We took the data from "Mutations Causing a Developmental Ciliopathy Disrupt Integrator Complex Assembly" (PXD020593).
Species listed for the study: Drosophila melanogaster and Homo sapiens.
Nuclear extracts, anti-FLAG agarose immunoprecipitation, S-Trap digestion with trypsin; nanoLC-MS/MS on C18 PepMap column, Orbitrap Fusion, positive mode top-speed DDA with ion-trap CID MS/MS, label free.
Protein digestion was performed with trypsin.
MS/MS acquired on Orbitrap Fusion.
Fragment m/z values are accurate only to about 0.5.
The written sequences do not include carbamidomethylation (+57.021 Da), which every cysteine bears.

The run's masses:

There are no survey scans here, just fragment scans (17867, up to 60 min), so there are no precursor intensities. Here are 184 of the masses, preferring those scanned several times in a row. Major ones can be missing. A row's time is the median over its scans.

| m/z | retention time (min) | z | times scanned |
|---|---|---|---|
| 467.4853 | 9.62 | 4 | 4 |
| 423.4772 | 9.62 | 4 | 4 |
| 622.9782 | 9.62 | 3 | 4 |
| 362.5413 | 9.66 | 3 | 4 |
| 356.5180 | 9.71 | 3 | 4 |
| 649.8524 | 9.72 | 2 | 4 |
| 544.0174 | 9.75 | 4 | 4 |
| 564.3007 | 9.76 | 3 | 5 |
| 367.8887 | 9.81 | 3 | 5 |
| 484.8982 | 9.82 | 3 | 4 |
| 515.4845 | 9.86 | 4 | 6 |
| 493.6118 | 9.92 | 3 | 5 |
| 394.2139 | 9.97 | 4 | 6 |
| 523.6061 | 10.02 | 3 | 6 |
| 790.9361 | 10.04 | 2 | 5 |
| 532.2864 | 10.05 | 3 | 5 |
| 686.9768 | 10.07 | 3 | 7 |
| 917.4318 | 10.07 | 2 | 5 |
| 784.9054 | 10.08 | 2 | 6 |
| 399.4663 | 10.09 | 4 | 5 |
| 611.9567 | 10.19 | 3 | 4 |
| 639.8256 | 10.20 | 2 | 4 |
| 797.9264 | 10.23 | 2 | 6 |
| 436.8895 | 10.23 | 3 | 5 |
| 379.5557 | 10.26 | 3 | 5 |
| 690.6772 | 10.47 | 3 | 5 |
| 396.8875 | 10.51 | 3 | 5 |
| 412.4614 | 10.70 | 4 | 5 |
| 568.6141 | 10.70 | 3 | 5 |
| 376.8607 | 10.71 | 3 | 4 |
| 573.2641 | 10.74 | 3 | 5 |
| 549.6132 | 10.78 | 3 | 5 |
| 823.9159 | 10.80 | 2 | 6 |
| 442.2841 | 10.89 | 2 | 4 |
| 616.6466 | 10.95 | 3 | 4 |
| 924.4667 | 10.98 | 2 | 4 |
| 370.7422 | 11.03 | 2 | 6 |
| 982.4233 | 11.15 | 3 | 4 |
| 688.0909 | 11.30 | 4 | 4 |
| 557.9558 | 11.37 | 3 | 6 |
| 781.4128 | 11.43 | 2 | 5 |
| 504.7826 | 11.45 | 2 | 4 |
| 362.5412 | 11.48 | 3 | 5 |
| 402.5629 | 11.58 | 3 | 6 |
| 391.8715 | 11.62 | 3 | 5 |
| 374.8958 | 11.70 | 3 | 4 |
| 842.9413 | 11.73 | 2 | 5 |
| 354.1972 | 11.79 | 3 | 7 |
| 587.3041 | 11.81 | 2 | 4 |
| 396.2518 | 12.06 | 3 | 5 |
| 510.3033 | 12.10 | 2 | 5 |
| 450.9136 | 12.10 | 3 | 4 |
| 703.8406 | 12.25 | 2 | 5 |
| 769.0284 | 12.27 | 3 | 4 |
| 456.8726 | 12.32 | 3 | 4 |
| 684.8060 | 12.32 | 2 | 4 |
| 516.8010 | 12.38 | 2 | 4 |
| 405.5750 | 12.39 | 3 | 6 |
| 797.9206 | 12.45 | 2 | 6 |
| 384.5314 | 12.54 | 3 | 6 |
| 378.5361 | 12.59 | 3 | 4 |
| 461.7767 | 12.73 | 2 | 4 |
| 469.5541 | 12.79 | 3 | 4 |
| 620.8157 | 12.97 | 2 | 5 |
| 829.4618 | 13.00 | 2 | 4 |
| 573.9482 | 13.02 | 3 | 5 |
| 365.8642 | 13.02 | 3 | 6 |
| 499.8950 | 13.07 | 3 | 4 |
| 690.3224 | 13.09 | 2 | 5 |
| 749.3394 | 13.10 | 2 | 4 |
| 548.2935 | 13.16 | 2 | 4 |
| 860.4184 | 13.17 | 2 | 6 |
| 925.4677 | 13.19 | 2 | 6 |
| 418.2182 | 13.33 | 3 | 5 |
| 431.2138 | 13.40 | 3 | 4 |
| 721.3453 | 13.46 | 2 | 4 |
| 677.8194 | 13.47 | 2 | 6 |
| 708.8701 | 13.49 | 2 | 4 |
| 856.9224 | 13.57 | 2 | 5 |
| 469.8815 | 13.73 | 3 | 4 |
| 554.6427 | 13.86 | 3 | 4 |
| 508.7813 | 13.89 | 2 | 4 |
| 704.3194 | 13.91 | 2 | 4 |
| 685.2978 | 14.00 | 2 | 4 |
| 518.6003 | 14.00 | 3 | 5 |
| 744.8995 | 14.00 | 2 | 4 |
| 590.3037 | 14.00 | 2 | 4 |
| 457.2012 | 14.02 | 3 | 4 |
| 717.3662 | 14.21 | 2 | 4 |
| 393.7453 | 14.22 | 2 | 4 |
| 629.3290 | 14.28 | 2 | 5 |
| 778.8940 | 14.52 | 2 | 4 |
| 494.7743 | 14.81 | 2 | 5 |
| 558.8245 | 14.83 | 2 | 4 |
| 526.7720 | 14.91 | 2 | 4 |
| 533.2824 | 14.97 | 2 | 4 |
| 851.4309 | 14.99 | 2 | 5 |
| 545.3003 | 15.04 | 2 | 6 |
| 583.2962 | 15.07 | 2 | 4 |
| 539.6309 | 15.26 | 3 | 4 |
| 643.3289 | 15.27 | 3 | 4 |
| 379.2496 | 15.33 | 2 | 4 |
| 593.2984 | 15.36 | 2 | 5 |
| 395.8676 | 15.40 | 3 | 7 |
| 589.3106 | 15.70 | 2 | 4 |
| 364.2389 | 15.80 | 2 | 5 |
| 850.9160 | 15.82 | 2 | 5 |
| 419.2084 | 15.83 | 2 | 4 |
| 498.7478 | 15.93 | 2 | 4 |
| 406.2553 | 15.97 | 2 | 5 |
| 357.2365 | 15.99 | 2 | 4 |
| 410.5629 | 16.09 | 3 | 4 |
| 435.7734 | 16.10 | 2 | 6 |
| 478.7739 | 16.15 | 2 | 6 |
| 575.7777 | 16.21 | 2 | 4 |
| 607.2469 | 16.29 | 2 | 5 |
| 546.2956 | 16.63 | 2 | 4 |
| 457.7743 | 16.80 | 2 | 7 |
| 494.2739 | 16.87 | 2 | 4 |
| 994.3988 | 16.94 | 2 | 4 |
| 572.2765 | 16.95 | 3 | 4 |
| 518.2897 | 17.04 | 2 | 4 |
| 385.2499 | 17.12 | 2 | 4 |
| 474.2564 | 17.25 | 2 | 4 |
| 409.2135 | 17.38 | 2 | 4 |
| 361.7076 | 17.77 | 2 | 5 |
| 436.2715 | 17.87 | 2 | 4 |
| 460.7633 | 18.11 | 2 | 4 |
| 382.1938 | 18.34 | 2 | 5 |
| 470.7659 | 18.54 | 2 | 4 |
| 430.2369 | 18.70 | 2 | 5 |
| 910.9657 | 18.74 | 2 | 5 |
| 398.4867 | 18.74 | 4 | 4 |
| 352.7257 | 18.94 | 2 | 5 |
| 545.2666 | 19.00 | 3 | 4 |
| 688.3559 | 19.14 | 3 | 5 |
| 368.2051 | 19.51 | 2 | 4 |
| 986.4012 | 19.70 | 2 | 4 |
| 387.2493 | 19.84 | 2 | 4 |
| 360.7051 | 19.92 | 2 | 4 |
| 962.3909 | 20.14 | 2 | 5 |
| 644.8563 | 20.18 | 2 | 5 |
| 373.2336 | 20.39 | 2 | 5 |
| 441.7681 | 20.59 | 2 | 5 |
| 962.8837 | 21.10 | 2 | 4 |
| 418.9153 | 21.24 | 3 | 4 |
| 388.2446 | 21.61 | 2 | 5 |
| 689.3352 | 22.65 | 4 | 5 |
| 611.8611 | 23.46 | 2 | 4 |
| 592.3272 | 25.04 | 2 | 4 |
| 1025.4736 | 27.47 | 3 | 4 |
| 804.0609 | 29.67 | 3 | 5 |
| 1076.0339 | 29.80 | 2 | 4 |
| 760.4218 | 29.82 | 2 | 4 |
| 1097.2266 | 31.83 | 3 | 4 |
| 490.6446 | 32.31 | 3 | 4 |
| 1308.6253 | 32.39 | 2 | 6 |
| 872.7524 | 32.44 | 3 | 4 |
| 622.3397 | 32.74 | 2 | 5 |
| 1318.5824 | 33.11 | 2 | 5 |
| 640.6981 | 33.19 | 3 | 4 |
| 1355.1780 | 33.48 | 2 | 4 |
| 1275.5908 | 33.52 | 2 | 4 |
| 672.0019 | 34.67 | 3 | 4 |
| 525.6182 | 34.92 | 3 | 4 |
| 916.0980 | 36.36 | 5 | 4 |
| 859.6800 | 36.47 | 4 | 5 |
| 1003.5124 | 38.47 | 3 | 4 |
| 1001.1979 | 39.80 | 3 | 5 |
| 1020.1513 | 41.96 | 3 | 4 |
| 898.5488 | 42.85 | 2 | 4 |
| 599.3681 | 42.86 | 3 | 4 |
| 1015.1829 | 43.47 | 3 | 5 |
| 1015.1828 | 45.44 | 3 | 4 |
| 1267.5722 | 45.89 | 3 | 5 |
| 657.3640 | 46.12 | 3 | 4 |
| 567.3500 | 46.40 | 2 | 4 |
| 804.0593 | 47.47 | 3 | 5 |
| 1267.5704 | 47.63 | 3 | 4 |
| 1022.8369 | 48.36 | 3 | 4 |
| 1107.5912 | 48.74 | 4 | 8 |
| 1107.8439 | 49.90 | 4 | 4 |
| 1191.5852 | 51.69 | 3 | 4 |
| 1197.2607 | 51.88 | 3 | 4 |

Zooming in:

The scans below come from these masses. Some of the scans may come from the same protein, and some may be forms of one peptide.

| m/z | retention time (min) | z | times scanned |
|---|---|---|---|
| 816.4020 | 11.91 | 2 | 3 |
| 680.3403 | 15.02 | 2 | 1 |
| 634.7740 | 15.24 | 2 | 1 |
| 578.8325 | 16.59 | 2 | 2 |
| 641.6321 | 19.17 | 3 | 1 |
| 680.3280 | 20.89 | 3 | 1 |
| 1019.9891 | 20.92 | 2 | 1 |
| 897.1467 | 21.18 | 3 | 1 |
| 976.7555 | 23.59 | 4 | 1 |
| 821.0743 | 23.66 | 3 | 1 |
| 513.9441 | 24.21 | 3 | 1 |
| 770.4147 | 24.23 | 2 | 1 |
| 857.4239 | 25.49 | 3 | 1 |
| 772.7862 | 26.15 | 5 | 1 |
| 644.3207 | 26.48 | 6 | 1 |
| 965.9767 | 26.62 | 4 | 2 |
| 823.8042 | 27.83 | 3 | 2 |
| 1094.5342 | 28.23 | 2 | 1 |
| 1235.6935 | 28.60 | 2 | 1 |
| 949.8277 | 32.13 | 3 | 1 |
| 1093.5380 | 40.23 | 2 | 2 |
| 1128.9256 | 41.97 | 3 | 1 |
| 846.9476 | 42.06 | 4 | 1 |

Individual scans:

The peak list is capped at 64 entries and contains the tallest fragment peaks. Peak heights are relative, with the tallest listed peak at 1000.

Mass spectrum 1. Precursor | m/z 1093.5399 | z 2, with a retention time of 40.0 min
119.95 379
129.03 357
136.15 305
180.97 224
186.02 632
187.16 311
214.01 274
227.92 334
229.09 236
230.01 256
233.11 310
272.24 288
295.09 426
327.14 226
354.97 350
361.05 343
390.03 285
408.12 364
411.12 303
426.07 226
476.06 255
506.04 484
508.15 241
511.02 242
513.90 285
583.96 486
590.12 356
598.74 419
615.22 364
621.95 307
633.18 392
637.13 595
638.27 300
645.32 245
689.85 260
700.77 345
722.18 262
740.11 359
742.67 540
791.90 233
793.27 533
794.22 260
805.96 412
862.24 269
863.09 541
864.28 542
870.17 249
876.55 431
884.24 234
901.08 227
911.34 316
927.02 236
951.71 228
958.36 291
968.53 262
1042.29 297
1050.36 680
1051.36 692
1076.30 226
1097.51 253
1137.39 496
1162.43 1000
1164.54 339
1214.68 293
ID: NVFDPYSSLIWAGVMPSFR
P(correct): 0.90
Assignments:
y9: 1050.36
a2: 186.02
y5: 637.13
y8: 864.28
y7: 793.27
y4: 506.04
F immonium: 119.95
b3: 361.05
y5+i: 638.27
b2: 214.01
y7+i: 794.22
b4: 476.06

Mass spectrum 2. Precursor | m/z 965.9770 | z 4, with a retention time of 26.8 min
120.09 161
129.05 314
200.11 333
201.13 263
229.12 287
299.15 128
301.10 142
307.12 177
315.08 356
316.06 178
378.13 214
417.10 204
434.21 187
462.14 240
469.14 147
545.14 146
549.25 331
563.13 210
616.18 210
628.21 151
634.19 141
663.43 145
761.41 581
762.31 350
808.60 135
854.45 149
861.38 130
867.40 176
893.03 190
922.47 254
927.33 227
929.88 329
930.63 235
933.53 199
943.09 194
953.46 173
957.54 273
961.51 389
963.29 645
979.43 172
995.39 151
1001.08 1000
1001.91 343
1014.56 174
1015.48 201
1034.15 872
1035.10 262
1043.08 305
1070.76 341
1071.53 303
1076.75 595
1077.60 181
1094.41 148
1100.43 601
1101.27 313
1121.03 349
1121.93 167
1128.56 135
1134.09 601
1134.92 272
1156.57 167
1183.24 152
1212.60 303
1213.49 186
ID: GAADFTAQVIVLNHPGQIAN[Deamidated]GYTPVLDCHTAHIACK
P(correct): 0.85
Also possible: GAADFTAQVIVLN[Deamidated]HPGQIANGYTPVLDCHTAHIACK (0.10)
Assignments, assuming the first:
y27^3 or b20-H2O^2: 1001.08
y28^3: 1034.15
y26^3: 963.29
y30^3: 1100.43
y31^3: 1134.09
y29^3: 1076.75
y13^2: 761.41
prec-H2O^4: 961.51
b4: 315.08
b3: 200.11
y9^2: 549.25
b2: 129.05
y10 or y22^2: 1212.60
b5: 462.14
y3: 378.13
b6: 563.13
b7-H2O: 616.18
a5: 434.21
y2: 307.12
y17^2: 979.43
F immonium: 120.09
y32^3: 1183.24
y5: 628.21
y23^3: 854.45
b6-H2O: 545.14
y11^2: 663.43
b7: 634.19
b9: 861.38

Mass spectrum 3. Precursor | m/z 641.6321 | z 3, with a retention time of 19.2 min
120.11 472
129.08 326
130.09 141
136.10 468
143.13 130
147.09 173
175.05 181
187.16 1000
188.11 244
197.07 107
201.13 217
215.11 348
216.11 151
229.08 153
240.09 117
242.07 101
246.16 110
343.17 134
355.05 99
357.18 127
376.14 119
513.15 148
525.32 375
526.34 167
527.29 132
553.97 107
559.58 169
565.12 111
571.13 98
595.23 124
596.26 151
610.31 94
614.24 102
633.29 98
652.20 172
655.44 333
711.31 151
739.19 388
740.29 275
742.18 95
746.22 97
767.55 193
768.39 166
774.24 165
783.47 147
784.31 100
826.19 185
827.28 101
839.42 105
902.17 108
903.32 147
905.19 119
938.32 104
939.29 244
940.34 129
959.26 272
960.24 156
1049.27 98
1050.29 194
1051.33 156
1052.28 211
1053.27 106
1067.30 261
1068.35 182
ID: VEQSGLGTVFMCTHGGSR
P(correct): 0.99
Assignments:
F immonium: 120.11
y12^2 or b12^2: 655.44
a2: 201.13
y9: 1052.28
y1: 175.05
y7: 774.24
b2: 229.08
b6-H2O or y6-H2O: 596.26
y5: 513.15
b3: 357.18
y4: 376.14
y8: 905.19
y9+i: 1053.27
y6 or b6: 614.24

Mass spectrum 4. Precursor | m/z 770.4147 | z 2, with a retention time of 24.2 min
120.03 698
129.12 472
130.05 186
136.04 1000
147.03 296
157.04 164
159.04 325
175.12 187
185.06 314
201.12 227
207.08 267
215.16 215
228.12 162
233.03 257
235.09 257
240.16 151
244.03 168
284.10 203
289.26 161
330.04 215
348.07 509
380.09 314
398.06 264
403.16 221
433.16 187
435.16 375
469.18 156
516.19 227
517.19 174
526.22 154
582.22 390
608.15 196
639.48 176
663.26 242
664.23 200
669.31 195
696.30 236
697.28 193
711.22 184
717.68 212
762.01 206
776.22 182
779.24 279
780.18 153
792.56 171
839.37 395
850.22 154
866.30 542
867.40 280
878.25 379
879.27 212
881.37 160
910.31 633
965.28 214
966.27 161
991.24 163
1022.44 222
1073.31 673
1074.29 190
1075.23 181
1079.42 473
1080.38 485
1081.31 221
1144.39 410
ID: MTDLGGVGLGLELHK
P(correct): 0.99
Assignments:
y8: 866.30
b3: 348.07
y11: 1079.42
y1-H2O: 129.12
y1: 147.03
y8+i: 867.40
b2: 233.03
y6: 696.30
y10: 1022.44
b3-H2O: 330.04
y2: 284.10
a4: 433.16
y4: 526.22

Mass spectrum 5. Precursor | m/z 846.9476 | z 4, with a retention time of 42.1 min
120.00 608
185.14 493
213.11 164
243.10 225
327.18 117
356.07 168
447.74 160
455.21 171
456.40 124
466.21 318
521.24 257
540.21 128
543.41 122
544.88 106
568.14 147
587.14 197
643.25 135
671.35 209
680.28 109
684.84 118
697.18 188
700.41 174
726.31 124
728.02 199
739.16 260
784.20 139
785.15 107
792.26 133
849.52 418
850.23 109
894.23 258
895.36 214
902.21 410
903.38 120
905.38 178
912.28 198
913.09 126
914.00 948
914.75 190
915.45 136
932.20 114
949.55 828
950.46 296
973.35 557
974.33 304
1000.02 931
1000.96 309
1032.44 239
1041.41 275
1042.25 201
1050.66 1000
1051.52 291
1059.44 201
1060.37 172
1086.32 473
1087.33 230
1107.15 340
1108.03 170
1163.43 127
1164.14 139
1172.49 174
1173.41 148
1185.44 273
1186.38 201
ID: VINQLEQSFLLTTAENELGVVIAYASDYRK
P(correct): 0.99
Assignments:
y19^2: 1050.66
y16^2: 914.00
y18^2: 1000.02
y17^2: 949.55
F immonium: 120.00
y8: 973.35
a2: 185.14
y9: 1086.32
y15^2: 849.52
y7: 902.21
y20^2: 1107.15
y3: 466.21
y8+i: 974.33
b9-H2O or y19-H2O^2: 1041.41
y10: 1185.44
y6: 739.16
b8-H2O: 894.23
y9+i: 1087.33
y12^2: 671.35
y10+i: 1186.38
b9: 1059.44
y13^2: 728.02
b8: 912.28
b6: 697.18
b10: 1172.49
b4: 455.21
b2: 213.11
b10+i: 1173.41
b5: 568.14
y14^2: 792.26
a5: 540.21
y21^2: 1163.43
b8+i: 913.09
y7+i: 903.38
b3: 327.18
b6-NH3: 680.28

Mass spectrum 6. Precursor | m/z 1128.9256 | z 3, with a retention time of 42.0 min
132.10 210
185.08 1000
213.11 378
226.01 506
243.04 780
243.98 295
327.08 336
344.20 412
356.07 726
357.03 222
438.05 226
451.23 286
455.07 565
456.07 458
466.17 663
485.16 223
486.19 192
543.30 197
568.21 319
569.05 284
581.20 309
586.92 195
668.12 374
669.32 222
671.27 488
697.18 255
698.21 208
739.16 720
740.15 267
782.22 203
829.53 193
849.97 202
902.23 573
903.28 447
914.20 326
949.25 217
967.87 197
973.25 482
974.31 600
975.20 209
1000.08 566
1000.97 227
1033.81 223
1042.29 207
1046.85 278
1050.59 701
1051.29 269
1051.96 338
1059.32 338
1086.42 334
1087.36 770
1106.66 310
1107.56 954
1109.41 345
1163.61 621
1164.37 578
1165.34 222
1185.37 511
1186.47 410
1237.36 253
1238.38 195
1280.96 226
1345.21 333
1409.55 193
Same neutral mass as scan 5, in a different charge state and at about the same time. Recurring here: that scan's y10, y12^2, y16^2, y17^2, y18^2, y19^2, y20^2 and y21^2.
ID: VINQLEQSFLLTTAENELGVVIAYASDYRK
P(correct): 0.99
Assignments:
a2: 185.08
y20^2: 1107.56
y6: 739.16
y19^2: 1050.59
y3: 466.17
y21^2: 1163.61
y7: 902.23
y18^2: 1000.08
b4: 455.07
y10: 1185.37
y12^2: 671.27
y8: 973.25
y10+i: 1186.47
b2: 213.11
y5: 668.12
b9: 1059.32
b3: 327.08
y9: 1086.42
y16^2: 914.20
b5: 568.21
y4: 581.20
b19^2: 1051.29
y6+i: 740.15
b6: 697.18
y22^2: 1237.36
b4-NH3: 438.05
y23^2: 1280.96
y17^2: 949.25
y25^2: 1409.55

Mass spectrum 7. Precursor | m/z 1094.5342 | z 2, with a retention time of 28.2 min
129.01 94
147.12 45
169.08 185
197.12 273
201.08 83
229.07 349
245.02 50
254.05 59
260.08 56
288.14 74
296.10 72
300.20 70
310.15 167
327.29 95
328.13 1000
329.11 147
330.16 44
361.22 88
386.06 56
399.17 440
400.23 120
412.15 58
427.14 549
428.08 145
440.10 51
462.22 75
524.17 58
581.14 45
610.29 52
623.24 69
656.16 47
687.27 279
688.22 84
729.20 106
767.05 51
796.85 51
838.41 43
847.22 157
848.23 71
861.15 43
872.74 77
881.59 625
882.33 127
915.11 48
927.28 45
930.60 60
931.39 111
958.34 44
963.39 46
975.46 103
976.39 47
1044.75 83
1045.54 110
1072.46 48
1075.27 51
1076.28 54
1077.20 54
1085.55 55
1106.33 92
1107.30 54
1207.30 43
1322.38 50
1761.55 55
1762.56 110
ID: VPMVPVGWSEMQCPQTTIK
P(correct): 0.99
Assignments:
b3: 328.13
y15^2: 881.59
b4: 427.14
a4: 399.17
y6: 687.27
b2: 197.12
a2: 169.08
b3-H2O: 310.15
y7: 847.22
b4+i: 428.08
y16^2: 931.39
y8: 975.46
y1-H2O: 129.01
y9: 1106.33
y3: 361.22
y6+i: 688.22
y18^2: 1044.75
y4: 462.22
y7+i: 848.23
a3: 300.20
b6: 623.24
b5: 524.17
y2: 260.08
prec-H2O^2: 1085.55
y9+i: 1107.30
y8+i: 976.39
y1: 147.12
y8-NH3: 958.34
a8: 838.41

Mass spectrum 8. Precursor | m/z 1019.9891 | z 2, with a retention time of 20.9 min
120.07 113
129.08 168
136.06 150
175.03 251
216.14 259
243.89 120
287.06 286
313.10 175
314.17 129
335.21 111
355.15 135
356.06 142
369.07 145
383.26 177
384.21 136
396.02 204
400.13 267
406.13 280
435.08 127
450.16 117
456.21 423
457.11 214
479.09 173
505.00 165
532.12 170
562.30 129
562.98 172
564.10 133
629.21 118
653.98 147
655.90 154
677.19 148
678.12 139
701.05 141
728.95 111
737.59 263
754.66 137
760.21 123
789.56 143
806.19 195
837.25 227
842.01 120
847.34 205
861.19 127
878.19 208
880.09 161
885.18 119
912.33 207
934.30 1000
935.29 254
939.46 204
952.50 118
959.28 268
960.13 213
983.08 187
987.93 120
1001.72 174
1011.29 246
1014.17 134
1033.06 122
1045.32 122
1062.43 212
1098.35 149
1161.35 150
ID: NTAIMSEMVQPHDEPAIR
P(correct): 0.99
Assignments:
y8: 934.30
y4: 456.21
b3: 287.06
b9-H2O: 959.28
b4: 400.13
b2: 216.14
y8+i: 935.29
y1: 175.03
y7: 837.25
y9: 1062.43
b8: 878.19
y16^2: 912.33
b8-NH3: 861.19

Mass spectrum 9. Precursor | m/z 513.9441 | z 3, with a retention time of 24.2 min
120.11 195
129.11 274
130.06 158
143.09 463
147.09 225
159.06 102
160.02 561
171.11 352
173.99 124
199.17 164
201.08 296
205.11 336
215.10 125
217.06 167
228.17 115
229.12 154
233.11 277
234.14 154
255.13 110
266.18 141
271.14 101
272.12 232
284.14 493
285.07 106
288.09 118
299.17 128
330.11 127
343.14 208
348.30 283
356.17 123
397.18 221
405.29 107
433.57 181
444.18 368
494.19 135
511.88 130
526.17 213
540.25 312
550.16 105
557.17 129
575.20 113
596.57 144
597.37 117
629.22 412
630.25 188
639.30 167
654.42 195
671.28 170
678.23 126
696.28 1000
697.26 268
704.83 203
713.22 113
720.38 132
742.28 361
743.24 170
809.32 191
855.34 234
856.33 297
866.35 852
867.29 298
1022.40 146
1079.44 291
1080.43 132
The same neutral mass as scan 4, in a different charge state and at about the same time. The peaks in common include scan 4's b2, y1, y2, y4, y6, y8, y10 and y11.
ID: MTDLGGVGLGLELHK
P(correct): 0.99
Assignments:
y6: 696.28
y8: 866.35
y2: 284.14
b13^2: 629.22
a2: 205.11
y11^2: 540.25
y8+i: 867.29
y11: 1079.44
b2: 233.11
y1-H2O: 129.11
y1: 147.09
y3: 397.18
y4: 526.17
y14^2: 704.83
y13^2: 654.42
y7: 809.32
y8^2: 433.57
y5: 639.30
y3^2: 199.17
y10: 1022.40
y2-H2O: 266.18
y11+i: 1080.43
y10^2: 511.88
b6-H2O: 557.17
b3-H2O: 330.11
y6-H2O: 678.23
b2-H2O: 215.10
b6: 575.20
y7^2: 405.29

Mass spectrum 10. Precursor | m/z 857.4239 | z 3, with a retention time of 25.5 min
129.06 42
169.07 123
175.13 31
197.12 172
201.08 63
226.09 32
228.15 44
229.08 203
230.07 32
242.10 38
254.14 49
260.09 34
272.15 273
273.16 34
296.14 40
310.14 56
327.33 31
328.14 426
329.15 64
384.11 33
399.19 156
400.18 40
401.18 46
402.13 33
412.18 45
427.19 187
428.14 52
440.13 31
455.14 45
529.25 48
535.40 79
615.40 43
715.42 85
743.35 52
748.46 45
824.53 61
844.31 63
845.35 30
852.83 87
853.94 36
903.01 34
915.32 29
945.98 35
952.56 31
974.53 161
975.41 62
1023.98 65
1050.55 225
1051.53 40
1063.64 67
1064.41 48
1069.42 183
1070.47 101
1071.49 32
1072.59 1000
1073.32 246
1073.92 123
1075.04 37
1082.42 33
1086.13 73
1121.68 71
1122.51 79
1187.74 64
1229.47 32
Relative to scan 7, this peptide measures about 382.20 Da heavier. The peaks in common include that scan's b2, b3 and b4. Shifted by that mass, divided by the ion's charge: that scan's y1 to 529.25 (y4 here), y3 to 743.35 (y6 here), y6 to 1069.42 (y9 here), y15^2 to 1072.59 (y18^2 here).
ID: VPMVPVGWSEMQCPQTTIKEPR
P(correct): 0.99
Assignments:
y18^2: 1072.59
b3: 328.14
y2: 272.15
b4: 427.19
y9: 1069.42
b2: 197.12
y16^2: 974.53
a4: 399.19
a2: 169.07
y9+i: 1070.47
y14^2: 852.83
y18^3: 715.42
y9^2: 535.40
y17^2: 1023.98
y20^2: 1187.74
y3^2: 201.08
b3-H2O: 310.14
y6: 743.35
b4+i: 428.14
y2-H2O: 254.14
y4: 529.25
y3: 401.18
y10^2: 615.40
y15^2: 945.98
b10: 1082.42
y1: 175.13

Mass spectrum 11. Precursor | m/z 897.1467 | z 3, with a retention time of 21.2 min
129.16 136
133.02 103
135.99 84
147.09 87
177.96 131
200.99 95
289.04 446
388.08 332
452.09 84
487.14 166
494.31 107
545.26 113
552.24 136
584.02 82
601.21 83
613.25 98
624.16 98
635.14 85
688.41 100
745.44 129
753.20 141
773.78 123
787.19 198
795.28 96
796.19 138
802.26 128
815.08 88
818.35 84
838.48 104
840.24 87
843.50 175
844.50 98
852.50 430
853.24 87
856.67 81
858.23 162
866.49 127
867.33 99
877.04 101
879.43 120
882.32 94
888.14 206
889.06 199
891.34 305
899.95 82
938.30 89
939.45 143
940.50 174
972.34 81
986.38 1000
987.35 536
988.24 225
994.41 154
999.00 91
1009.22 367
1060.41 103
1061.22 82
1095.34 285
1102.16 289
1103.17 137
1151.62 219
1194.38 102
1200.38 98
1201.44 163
ID: CQVVSVHKPGFHLTIPATGDVVTAR
P(correct): 0.99
Assignments:
y10: 986.38
y10+i: 987.35
b2: 289.04
b15^2: 852.50
y19^2: 1009.22
b3: 388.08
prec-H2O^3: 891.34
y21^2: 1102.16
y22^2: 1151.62
b15-H2O^2: 843.50
y18^2: 940.50
b4: 487.14
y23^2: 1201.44
b13^2: 745.44
y5: 545.26
a1: 133.02
y8: 818.35
y12^2 or b16^3: 601.21

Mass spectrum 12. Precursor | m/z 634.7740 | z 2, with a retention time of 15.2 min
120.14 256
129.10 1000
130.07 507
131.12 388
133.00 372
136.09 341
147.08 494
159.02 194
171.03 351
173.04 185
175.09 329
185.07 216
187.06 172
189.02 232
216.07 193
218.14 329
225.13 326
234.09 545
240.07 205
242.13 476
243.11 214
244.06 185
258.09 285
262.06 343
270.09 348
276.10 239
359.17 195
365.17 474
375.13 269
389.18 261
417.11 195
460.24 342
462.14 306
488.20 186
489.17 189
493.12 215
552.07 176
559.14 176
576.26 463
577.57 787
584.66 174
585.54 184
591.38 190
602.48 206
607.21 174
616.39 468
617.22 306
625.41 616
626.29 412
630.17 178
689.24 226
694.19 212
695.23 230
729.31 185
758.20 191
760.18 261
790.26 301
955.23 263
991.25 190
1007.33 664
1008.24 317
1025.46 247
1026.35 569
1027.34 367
ID: CTGCTINWEK
P(correct): 0.99
Assignments:
y1-H2O: 129.10
y8: 1007.33
prec-H2O^2: 625.41
a2: 234.09
y1: 147.08
y4: 576.26
a1: 133.00
b2: 262.06
y8+i: 1008.24
y3: 462.14
y6: 790.26
y2-H2O: 258.09
y2: 276.10
y5: 689.24
W immonium: 159.02
y4-NH3: 559.14

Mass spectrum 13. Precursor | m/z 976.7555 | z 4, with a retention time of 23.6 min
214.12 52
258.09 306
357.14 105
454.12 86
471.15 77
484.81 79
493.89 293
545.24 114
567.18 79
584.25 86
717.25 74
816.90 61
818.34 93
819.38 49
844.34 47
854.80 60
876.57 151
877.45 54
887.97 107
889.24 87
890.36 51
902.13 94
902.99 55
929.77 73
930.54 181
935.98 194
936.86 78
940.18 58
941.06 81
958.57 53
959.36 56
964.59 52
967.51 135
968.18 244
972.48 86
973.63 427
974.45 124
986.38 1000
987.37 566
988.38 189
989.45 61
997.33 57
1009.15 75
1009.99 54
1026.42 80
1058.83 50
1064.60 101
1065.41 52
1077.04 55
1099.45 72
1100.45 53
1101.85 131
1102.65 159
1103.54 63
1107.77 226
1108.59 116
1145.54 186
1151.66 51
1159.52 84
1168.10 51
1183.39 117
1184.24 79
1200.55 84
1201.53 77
Against scan 11, the neutral mass is about 1214.57 Da heavier. The peaks in common include scan 11's y5, y8, y10, y19^2 and y22^2.
ID: SGIVNIEDSGDKCQVVSVHKPGFHLTIPATGDVVTAR
P(correct): 0.99
Assignments:
y10: 986.38
y10+i: 987.37
b27^3: 973.63
b3: 258.09
y10^2: 493.89
y31^3: 1107.77
y17^2: 876.57
y33^3: 1183.39
y5: 545.24
b4: 357.14
y30^3: 1064.60
b25^3: 902.13
y8: 818.34
b6: 584.25
b5-NH3: 454.12
y12: 1200.55
y29^3: 1026.42
b6-NH3: 567.18
b5: 471.15
y12+i: 1201.53
y19^2: 1009.15
y7: 717.25
y11: 1099.45
b20^2: 1077.04
y11+i: 1100.45
y22^2: 1151.66
y8+i: 819.38

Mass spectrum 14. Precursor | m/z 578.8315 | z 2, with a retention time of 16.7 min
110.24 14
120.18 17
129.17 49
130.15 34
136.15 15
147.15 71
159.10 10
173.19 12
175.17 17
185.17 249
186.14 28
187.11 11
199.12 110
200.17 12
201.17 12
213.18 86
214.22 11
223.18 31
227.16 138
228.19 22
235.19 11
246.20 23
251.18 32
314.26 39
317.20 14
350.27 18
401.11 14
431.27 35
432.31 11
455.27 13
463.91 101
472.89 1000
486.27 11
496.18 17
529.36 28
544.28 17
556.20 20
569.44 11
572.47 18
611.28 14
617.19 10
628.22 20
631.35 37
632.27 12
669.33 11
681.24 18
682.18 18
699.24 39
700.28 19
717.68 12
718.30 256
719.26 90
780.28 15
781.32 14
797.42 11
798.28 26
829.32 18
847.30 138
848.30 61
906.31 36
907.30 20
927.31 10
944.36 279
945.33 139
ID: VLPESSINAVK
P(correct): 0.99
Assignments:
y9^2: 472.89
y9: 944.36
y7: 718.30
a2: 185.17
y9+i: 945.33
y8: 847.30
y9-H2O^2: 463.91
y7+i: 719.26
b2: 213.18
y1: 147.15
y8+i: 848.30
y1-H2O: 129.17
y6: 631.35
y4: 431.27
y10^2: 529.36
y2: 246.20
y6+i: 632.27
y4+i: 432.31

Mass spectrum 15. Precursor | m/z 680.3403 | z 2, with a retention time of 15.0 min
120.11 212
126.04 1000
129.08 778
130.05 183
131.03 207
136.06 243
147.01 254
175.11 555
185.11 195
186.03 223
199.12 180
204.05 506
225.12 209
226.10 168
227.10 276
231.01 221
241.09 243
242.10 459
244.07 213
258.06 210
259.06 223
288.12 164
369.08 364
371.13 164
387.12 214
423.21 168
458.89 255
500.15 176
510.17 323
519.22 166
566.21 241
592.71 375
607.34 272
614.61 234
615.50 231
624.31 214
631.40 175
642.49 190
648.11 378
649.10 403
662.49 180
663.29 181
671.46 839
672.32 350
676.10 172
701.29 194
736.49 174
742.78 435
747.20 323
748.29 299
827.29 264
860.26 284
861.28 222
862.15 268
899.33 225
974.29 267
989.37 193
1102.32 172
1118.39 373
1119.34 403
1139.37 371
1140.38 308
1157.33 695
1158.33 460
ID: LQEEIVETNER
P(correct): 0.99
Assignments:
prec-H2O^2: 671.46
y1: 175.11
b2: 242.10
y5: 648.11
y9: 1118.39
y6: 747.20
y7: 860.26
b2-NH3: 225.12
y8: 989.37
b4: 500.15
y4: 519.22
b3: 371.13

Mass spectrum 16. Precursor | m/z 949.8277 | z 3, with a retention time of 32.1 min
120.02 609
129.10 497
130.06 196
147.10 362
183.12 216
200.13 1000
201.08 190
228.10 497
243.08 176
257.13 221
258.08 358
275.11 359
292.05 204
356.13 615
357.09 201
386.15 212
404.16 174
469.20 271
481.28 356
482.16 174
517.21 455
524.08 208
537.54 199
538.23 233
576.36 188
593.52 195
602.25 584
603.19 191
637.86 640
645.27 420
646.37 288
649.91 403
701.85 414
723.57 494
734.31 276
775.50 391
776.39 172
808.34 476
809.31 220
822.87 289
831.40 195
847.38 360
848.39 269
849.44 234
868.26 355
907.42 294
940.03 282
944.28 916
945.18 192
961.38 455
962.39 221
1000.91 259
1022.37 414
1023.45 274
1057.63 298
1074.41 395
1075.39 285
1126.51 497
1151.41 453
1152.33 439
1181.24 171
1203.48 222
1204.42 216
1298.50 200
ID: NLQLQHLNIEAQFFEDVYKLEQK
P(correct): 0.99
Assignments:
a2: 200.13
b11^2: 637.86
b3: 356.13
F immonium: 120.02
b10^2: 602.25
y1-H2O: 129.10
b2: 228.10
y18^2: 1126.51
y11^2: 723.57
y6: 808.34
y4: 517.21
b8: 961.38
y9: 1151.41
y5: 645.27
y8: 1022.37
b12^2: 701.85
y10^2: 649.91
b9: 1074.41
b13^2: 775.50
y1: 147.10
b7: 847.38
y2: 275.11
y2-NH3: 258.08
b8^2: 481.28
y17^2: 1057.63
y7: 907.42
y13^2: 822.87
b9+i: 1075.39
b6: 734.31
y8+i: 1023.45
b4: 469.20
y16^2: 1000.91
b9^2: 538.23
b10: 1203.48
y2-H2O: 257.13
b8+i: 962.39
y6+i: 809.31
y3-H2O: 386.15
b3+i: 357.09
y10: 1298.50
y20^3: 831.40
y9^2: 576.36
y3: 404.16
y19-H2O^2: 1181.24

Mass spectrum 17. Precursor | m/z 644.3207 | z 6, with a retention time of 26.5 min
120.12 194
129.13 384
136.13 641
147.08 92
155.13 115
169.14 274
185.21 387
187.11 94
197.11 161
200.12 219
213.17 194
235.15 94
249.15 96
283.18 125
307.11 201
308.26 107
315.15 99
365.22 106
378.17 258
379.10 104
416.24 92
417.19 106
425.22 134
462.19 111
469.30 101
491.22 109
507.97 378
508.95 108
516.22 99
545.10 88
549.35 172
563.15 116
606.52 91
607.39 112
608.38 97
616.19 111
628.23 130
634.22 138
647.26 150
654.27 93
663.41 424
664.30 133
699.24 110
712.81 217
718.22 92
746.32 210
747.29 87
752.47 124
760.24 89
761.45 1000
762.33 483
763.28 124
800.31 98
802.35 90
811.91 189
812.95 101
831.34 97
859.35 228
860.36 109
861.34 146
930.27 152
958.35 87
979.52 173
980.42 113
Same neutral mass as scan 2, at another charge and at about the same time. Recurring here: that scan's b9, y2, y3, y5, y9^2, y11^2, y13^2 and y17^2.
ID: GAADFTAQVIVLNHPGQIAN[Deamidated]GYTPVLDCHTAHIACK
P(correct): 0.85
Assignments:
y13^2: 761.45
Y immonium: 136.13
y11^2: 663.41
b2 or y1-H2O: 129.13
y3: 378.17
b3: 200.12
y12^2: 712.81
y2: 307.11
F immonium: 120.12
y14^2: 811.91
y17^2: 979.52
y9^2: 549.35
b9: 861.34
b7: 634.22
y5: 628.23
b6: 563.15
b5: 462.19
y6: 699.24
y4: 491.22
y8^2: 469.30
b4: 315.15
y7: 800.31
y1: 147.08

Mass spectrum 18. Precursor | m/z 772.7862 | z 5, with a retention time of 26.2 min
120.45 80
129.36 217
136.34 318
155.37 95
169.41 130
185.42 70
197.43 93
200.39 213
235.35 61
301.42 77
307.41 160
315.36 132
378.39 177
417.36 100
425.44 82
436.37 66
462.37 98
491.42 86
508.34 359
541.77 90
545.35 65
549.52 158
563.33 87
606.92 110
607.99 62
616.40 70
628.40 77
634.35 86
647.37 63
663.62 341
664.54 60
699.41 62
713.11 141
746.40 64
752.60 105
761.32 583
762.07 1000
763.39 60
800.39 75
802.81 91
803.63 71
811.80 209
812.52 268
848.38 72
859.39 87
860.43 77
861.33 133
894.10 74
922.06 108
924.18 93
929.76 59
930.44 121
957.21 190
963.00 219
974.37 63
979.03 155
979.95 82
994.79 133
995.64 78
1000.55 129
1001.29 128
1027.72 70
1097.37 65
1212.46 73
Relative to scan 2, this peptide measures about 0.98 Da lighter. Shared peaks include scan 2's b6, b7, y2, y3, y5, y9^2, y11^2 and y13^2.
ID: GAADFTAQVIVLNHPGQIANGYTPVLDCHTAHIACK
P(correct): 0.99
Assignments:
y13^2: 761.32
y11^2: 663.62
Y immonium: 136.34
b2: 129.36
b3: 200.39
y3: 378.39
y2: 307.41
y9^2: 549.52
y12^2: 713.11
b4: 315.36
y10^2: 606.92
b5: 462.37
b6: 563.33
y4: 491.42
b7: 634.35
F immonium: 120.45
y5: 628.40
y22^2: 1212.46
b7-H2O: 616.40
b6-H2O: 545.35
y6: 699.41

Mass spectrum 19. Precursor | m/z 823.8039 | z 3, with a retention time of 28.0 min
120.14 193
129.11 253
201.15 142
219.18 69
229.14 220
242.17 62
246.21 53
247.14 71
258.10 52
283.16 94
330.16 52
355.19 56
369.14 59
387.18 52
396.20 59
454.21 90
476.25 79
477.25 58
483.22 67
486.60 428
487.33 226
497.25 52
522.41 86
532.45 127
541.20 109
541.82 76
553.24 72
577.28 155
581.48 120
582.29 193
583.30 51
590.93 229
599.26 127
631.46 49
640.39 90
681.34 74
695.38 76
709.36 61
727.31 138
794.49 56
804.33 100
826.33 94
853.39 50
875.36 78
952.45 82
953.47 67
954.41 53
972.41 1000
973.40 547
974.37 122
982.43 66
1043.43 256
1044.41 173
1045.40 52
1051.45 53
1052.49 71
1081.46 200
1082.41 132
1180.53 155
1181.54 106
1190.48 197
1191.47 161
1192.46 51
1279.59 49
ID: VETGVLKPGTVVVFAPANITTEVK
P(correct): 0.99
Assignments:
y9: 972.41
y9+i: 973.40
y9^2: 486.60
y10: 1043.43
b12^2: 590.93
b2 or y2-NH3: 229.14
b11: 1081.46
y11: 1190.48
y10+i: 1044.41
y11+i: 1191.47
y5: 577.28
b12: 1180.53
b7: 727.31
b11+i: 1082.41
b6: 599.26
b11^2: 541.20
b12+i: 1181.54
y7: 804.33
b13^2: 640.39
y10^2: 522.41
y4: 476.25
y8: 875.36
b10: 982.43
b7-H2O: 709.36
b4-H2O: 369.14
y2: 246.21
b4: 387.18
b3: 330.16
a9: 853.39
b13: 1279.59

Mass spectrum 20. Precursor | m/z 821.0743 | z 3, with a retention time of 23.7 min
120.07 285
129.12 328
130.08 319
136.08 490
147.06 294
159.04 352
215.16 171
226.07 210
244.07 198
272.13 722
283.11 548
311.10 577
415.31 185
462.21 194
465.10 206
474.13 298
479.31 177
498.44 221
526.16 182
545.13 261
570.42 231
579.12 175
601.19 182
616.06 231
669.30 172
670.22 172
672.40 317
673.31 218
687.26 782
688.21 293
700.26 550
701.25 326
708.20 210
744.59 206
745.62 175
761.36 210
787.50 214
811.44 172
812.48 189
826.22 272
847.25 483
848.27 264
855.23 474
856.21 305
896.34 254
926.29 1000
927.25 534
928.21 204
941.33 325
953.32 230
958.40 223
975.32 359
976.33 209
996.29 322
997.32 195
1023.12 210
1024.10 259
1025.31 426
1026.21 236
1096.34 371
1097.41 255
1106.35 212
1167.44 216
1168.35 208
Against scan 7, the neutral mass is about 273.15 Da heavier. Recurring here: scan 7's y1, y4, y6, y7, y8 and y9. Moved by the same mass: that scan's b3 to 601.19 (b5 here), b4 to 700.26 (b6 here), b6 to 896.34 (b8 here).
ID: TRVPM[Oxidation]VPVGWSEMQCPQTTIK
P(correct): 0.99
Assignments:
y6: 687.26
b6: 700.26
y7: 847.25
y8: 975.32
W immonium: 159.04
b6+i: 701.25
y1: 147.06
y6+i: 688.21
y7+i: 848.27
b8: 896.34
b10^2: 570.42
b9: 953.32
y20^3: 787.50
y9: 1106.35
y8+i: 976.33
y4: 462.21
b5: 601.19
y6-H2O or b12-H2O^2: 669.30
y6-NH3: 670.22

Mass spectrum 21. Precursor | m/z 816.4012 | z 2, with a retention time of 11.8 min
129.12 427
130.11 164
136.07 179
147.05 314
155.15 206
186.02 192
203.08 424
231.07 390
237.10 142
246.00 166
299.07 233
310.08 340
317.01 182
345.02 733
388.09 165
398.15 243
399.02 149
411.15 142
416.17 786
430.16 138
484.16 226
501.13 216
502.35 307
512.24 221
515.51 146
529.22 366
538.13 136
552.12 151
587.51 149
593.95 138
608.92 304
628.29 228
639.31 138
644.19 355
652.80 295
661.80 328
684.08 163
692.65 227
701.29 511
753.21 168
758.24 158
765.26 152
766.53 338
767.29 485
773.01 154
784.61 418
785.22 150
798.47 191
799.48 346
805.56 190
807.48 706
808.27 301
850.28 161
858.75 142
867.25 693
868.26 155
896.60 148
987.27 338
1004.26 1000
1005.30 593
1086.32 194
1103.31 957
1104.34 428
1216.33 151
ID: VMNAIVHNNNNTYK
P(correct): 0.99
Assignments:
y8: 1004.26
y9: 1103.31
b4: 416.17
b3: 345.02
prec-H2O^2: 807.48
y7: 867.25
y8+i: 1005.30
y12^2: 701.29
y13^2: 767.29
y9+i: 1104.34
y1-H2O: 129.12
a2: 203.08
b2: 231.07
b5: 529.22
y11^2: 644.19
y2: 310.08
b12^2: 661.80
y1: 147.05
y10^2: 608.92
b4-H2O: 398.15
b6: 628.29
b5-NH3: 512.24
a5: 501.13
y9-NH3: 1086.32
a3: 317.01
Y immonium: 136.07
y6: 753.21
a4: 388.09
y7-NH3: 850.28
y7+i: 868.26
b7: 765.26
y10: 1216.33
y9^2: 552.12
y3: 411.15
y5: 639.31

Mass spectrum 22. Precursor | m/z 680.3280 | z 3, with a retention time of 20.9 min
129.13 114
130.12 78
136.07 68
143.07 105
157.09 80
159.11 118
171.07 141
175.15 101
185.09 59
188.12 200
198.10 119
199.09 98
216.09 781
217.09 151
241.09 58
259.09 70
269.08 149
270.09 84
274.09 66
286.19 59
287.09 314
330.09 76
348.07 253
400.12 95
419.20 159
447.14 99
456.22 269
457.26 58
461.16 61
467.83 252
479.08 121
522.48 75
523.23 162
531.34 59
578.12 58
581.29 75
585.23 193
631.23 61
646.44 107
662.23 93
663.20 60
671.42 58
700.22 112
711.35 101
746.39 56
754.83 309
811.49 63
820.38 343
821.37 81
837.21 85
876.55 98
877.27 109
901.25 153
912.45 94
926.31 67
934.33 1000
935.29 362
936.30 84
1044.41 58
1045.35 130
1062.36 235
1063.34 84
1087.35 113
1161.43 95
The same neutral mass as scan 8, in a different charge state and at about the same time. The peaks in common include scan 8's b3, b4, y1, y4, y7, y8, y9 and y16^2.
ID: NTAIMSEMVQPHDEPAIR
P(correct): 0.99
Assignments:
y8: 934.33
b2: 216.09
y8+i: 935.29
y14^2: 820.38
b3: 287.09
y13^2: 754.83
y4: 456.22
y8^2: 467.83
y9: 1062.36
a2: 188.12
y5: 585.23
y7^2: 419.20
b3-H2O: 269.08
b2-H2O: 198.10
b10-H2O: 1087.35
y6: 700.22
y15^2: 877.27
y1: 175.15
y12^2: 711.35
b16^2: 876.55
b4: 400.12
y10: 1161.43
y16^2: 912.45
y7: 837.21
y9+i: 1063.34
y1-H2O: 157.09
y10^2: 581.29
a3: 259.09
y14-H2O^2: 811.49
b5: 531.34
y4+i: 457.26
y9-H2O: 1044.41

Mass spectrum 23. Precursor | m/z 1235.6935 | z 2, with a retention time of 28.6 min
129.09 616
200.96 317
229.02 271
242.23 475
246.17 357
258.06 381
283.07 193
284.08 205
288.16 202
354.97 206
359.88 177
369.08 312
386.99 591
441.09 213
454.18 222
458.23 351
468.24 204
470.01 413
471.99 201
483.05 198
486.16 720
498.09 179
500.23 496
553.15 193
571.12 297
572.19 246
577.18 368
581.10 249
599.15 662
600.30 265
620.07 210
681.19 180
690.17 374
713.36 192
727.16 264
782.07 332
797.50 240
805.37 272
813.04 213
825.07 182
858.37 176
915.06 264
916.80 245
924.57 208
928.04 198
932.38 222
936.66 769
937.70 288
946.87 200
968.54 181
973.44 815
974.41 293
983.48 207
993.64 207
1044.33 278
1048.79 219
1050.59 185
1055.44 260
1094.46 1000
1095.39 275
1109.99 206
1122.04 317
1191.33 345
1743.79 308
Relative to scan 19, the neutral mass is about 0.98 Da heavier. Recurring here: that scan's b4, b6, b7, y2 and y5.
ID: VETGVLKPGTVVVFAPAN[Deamidated]ITTEVK
P(correct): 0.98
Assignments:
y9: 973.44
y18^2: 936.66
b5: 486.16
b6: 599.15
y1-H2O: 129.09
b4: 386.99
y6: 690.17
y5: 577.18
y2: 246.17
y11: 1191.33
y22^2: 1122.04
a2: 200.96
b4-H2O: 369.08
y17: 1743.79
a6: 571.12
y9+i: 974.41
y10: 1044.33
y7: 805.37
b2: 229.02
b6+i: 600.30
b7: 727.16
b6-H2O: 581.10
b5-H2O: 468.24
y8-H2O: 858.37

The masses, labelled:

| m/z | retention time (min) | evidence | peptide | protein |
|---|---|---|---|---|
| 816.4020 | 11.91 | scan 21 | VMNAIVHNNNNTYK | GIP |
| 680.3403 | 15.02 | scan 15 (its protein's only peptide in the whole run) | LQEEIVETNER | PRAS40 (rests on one peptide) |
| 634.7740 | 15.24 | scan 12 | CTGCTINWEK | Nap1 |
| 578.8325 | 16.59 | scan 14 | VLPESSINAVK | Csl4 |
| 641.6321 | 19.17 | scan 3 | VEQSGLGTVFMCTHGGSR | Hakai |
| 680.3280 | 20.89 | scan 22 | NTAIMSEMVQPHDEPAIR | Nap1 |
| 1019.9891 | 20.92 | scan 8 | NTAIMSEMVQPHDEPAIR | Nap1 |
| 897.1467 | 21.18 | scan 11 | CQVVSVHKPGFHLTIPATGDVVTAR | Csl4 |
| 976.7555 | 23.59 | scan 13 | SGIVNIEDSGDKCQVVSVHKPGFHLTIPATGDVVTAR | Csl4 |
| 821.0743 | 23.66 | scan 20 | TRVPM[Oxidation]VPVGWSEMQCPQTTIK | Csl4 |
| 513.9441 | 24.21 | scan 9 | MTDLGGVGLGLELHK | Hakai |
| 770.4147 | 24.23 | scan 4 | MTDLGGVGLGLELHK | Hakai |
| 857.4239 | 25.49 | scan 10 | VPMVPVGWSEMQCPQTTIKEPR | Csl4 |
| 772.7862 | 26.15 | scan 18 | GAADFTAQVIVLNHPGQIANGYTPVLDCHTAHIACK | eEF1alpha1 (or a close relative) |
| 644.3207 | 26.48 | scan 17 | GAADFTAQVIVLNHPGQIAN[Deamidated]GYTPVLDCHTAHIACK | eEF1alpha1 (or a close relative) |
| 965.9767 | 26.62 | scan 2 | GAADFTAQVIVLNHPGQIAN[Deamidated]GYTPVLDCHTAHIACK (site uncertain) | eEF1alpha1 (or a close relative) |
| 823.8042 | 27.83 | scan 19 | VETGVLKPGTVVVFAPANITTEVK | eEF1alpha1 |
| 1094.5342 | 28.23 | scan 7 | VPMVPVGWSEMQCPQTTIK | Csl4 |
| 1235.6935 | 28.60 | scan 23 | VETGVLKPGTVVVFAPAN[Deamidated]ITTEVK | eEF1alpha1 |
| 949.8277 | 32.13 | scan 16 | NLQLQHLNIEAQFFEDVYKLEQK | Nap1 |
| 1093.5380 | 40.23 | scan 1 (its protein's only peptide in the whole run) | NVFDPYSSLIWAGVMPSFR | sip1 (rests on one peptide) |
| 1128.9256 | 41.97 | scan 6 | VINQLEQSFLLTTAENELGVVIAYASDYRK | Csl4 |
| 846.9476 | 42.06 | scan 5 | VINQLEQSFLLTTAENELGVVIAYASDYRK | Csl4 |

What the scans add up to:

- Scans 2, 17, 18, 19 and 23: 2 peptides of Elongation factor 1-alpha 1 (eEF1alpha1, P08736). These scans cover residues 267-290 and 336-371 of its 463 residues. 1 of the peptides could also come from a close relative.
- Scans 3, 4 and 9: 2 peptides of E3 ubiquitin-protein ligase Hakai (Hakai, M9PBE2). These scans cover residues 223-240 and 287-301 of its 473 residues.
- Scans 5, 6, 7, 10, 11, 13, 14 and 20: 7 peptides of Csl4 (Csl4, Q9VKJ4). These scans cover residues 42-78, 136-189 and 194-204 of its 204 residues.
- Scans 8, 12, 16 and 22: 3 peptides of Nucleosome assembly protein NAP-1 (Nap1, Q24150). These scans cover residues 62-84, 156-173 and 231-240 of its 370 residues.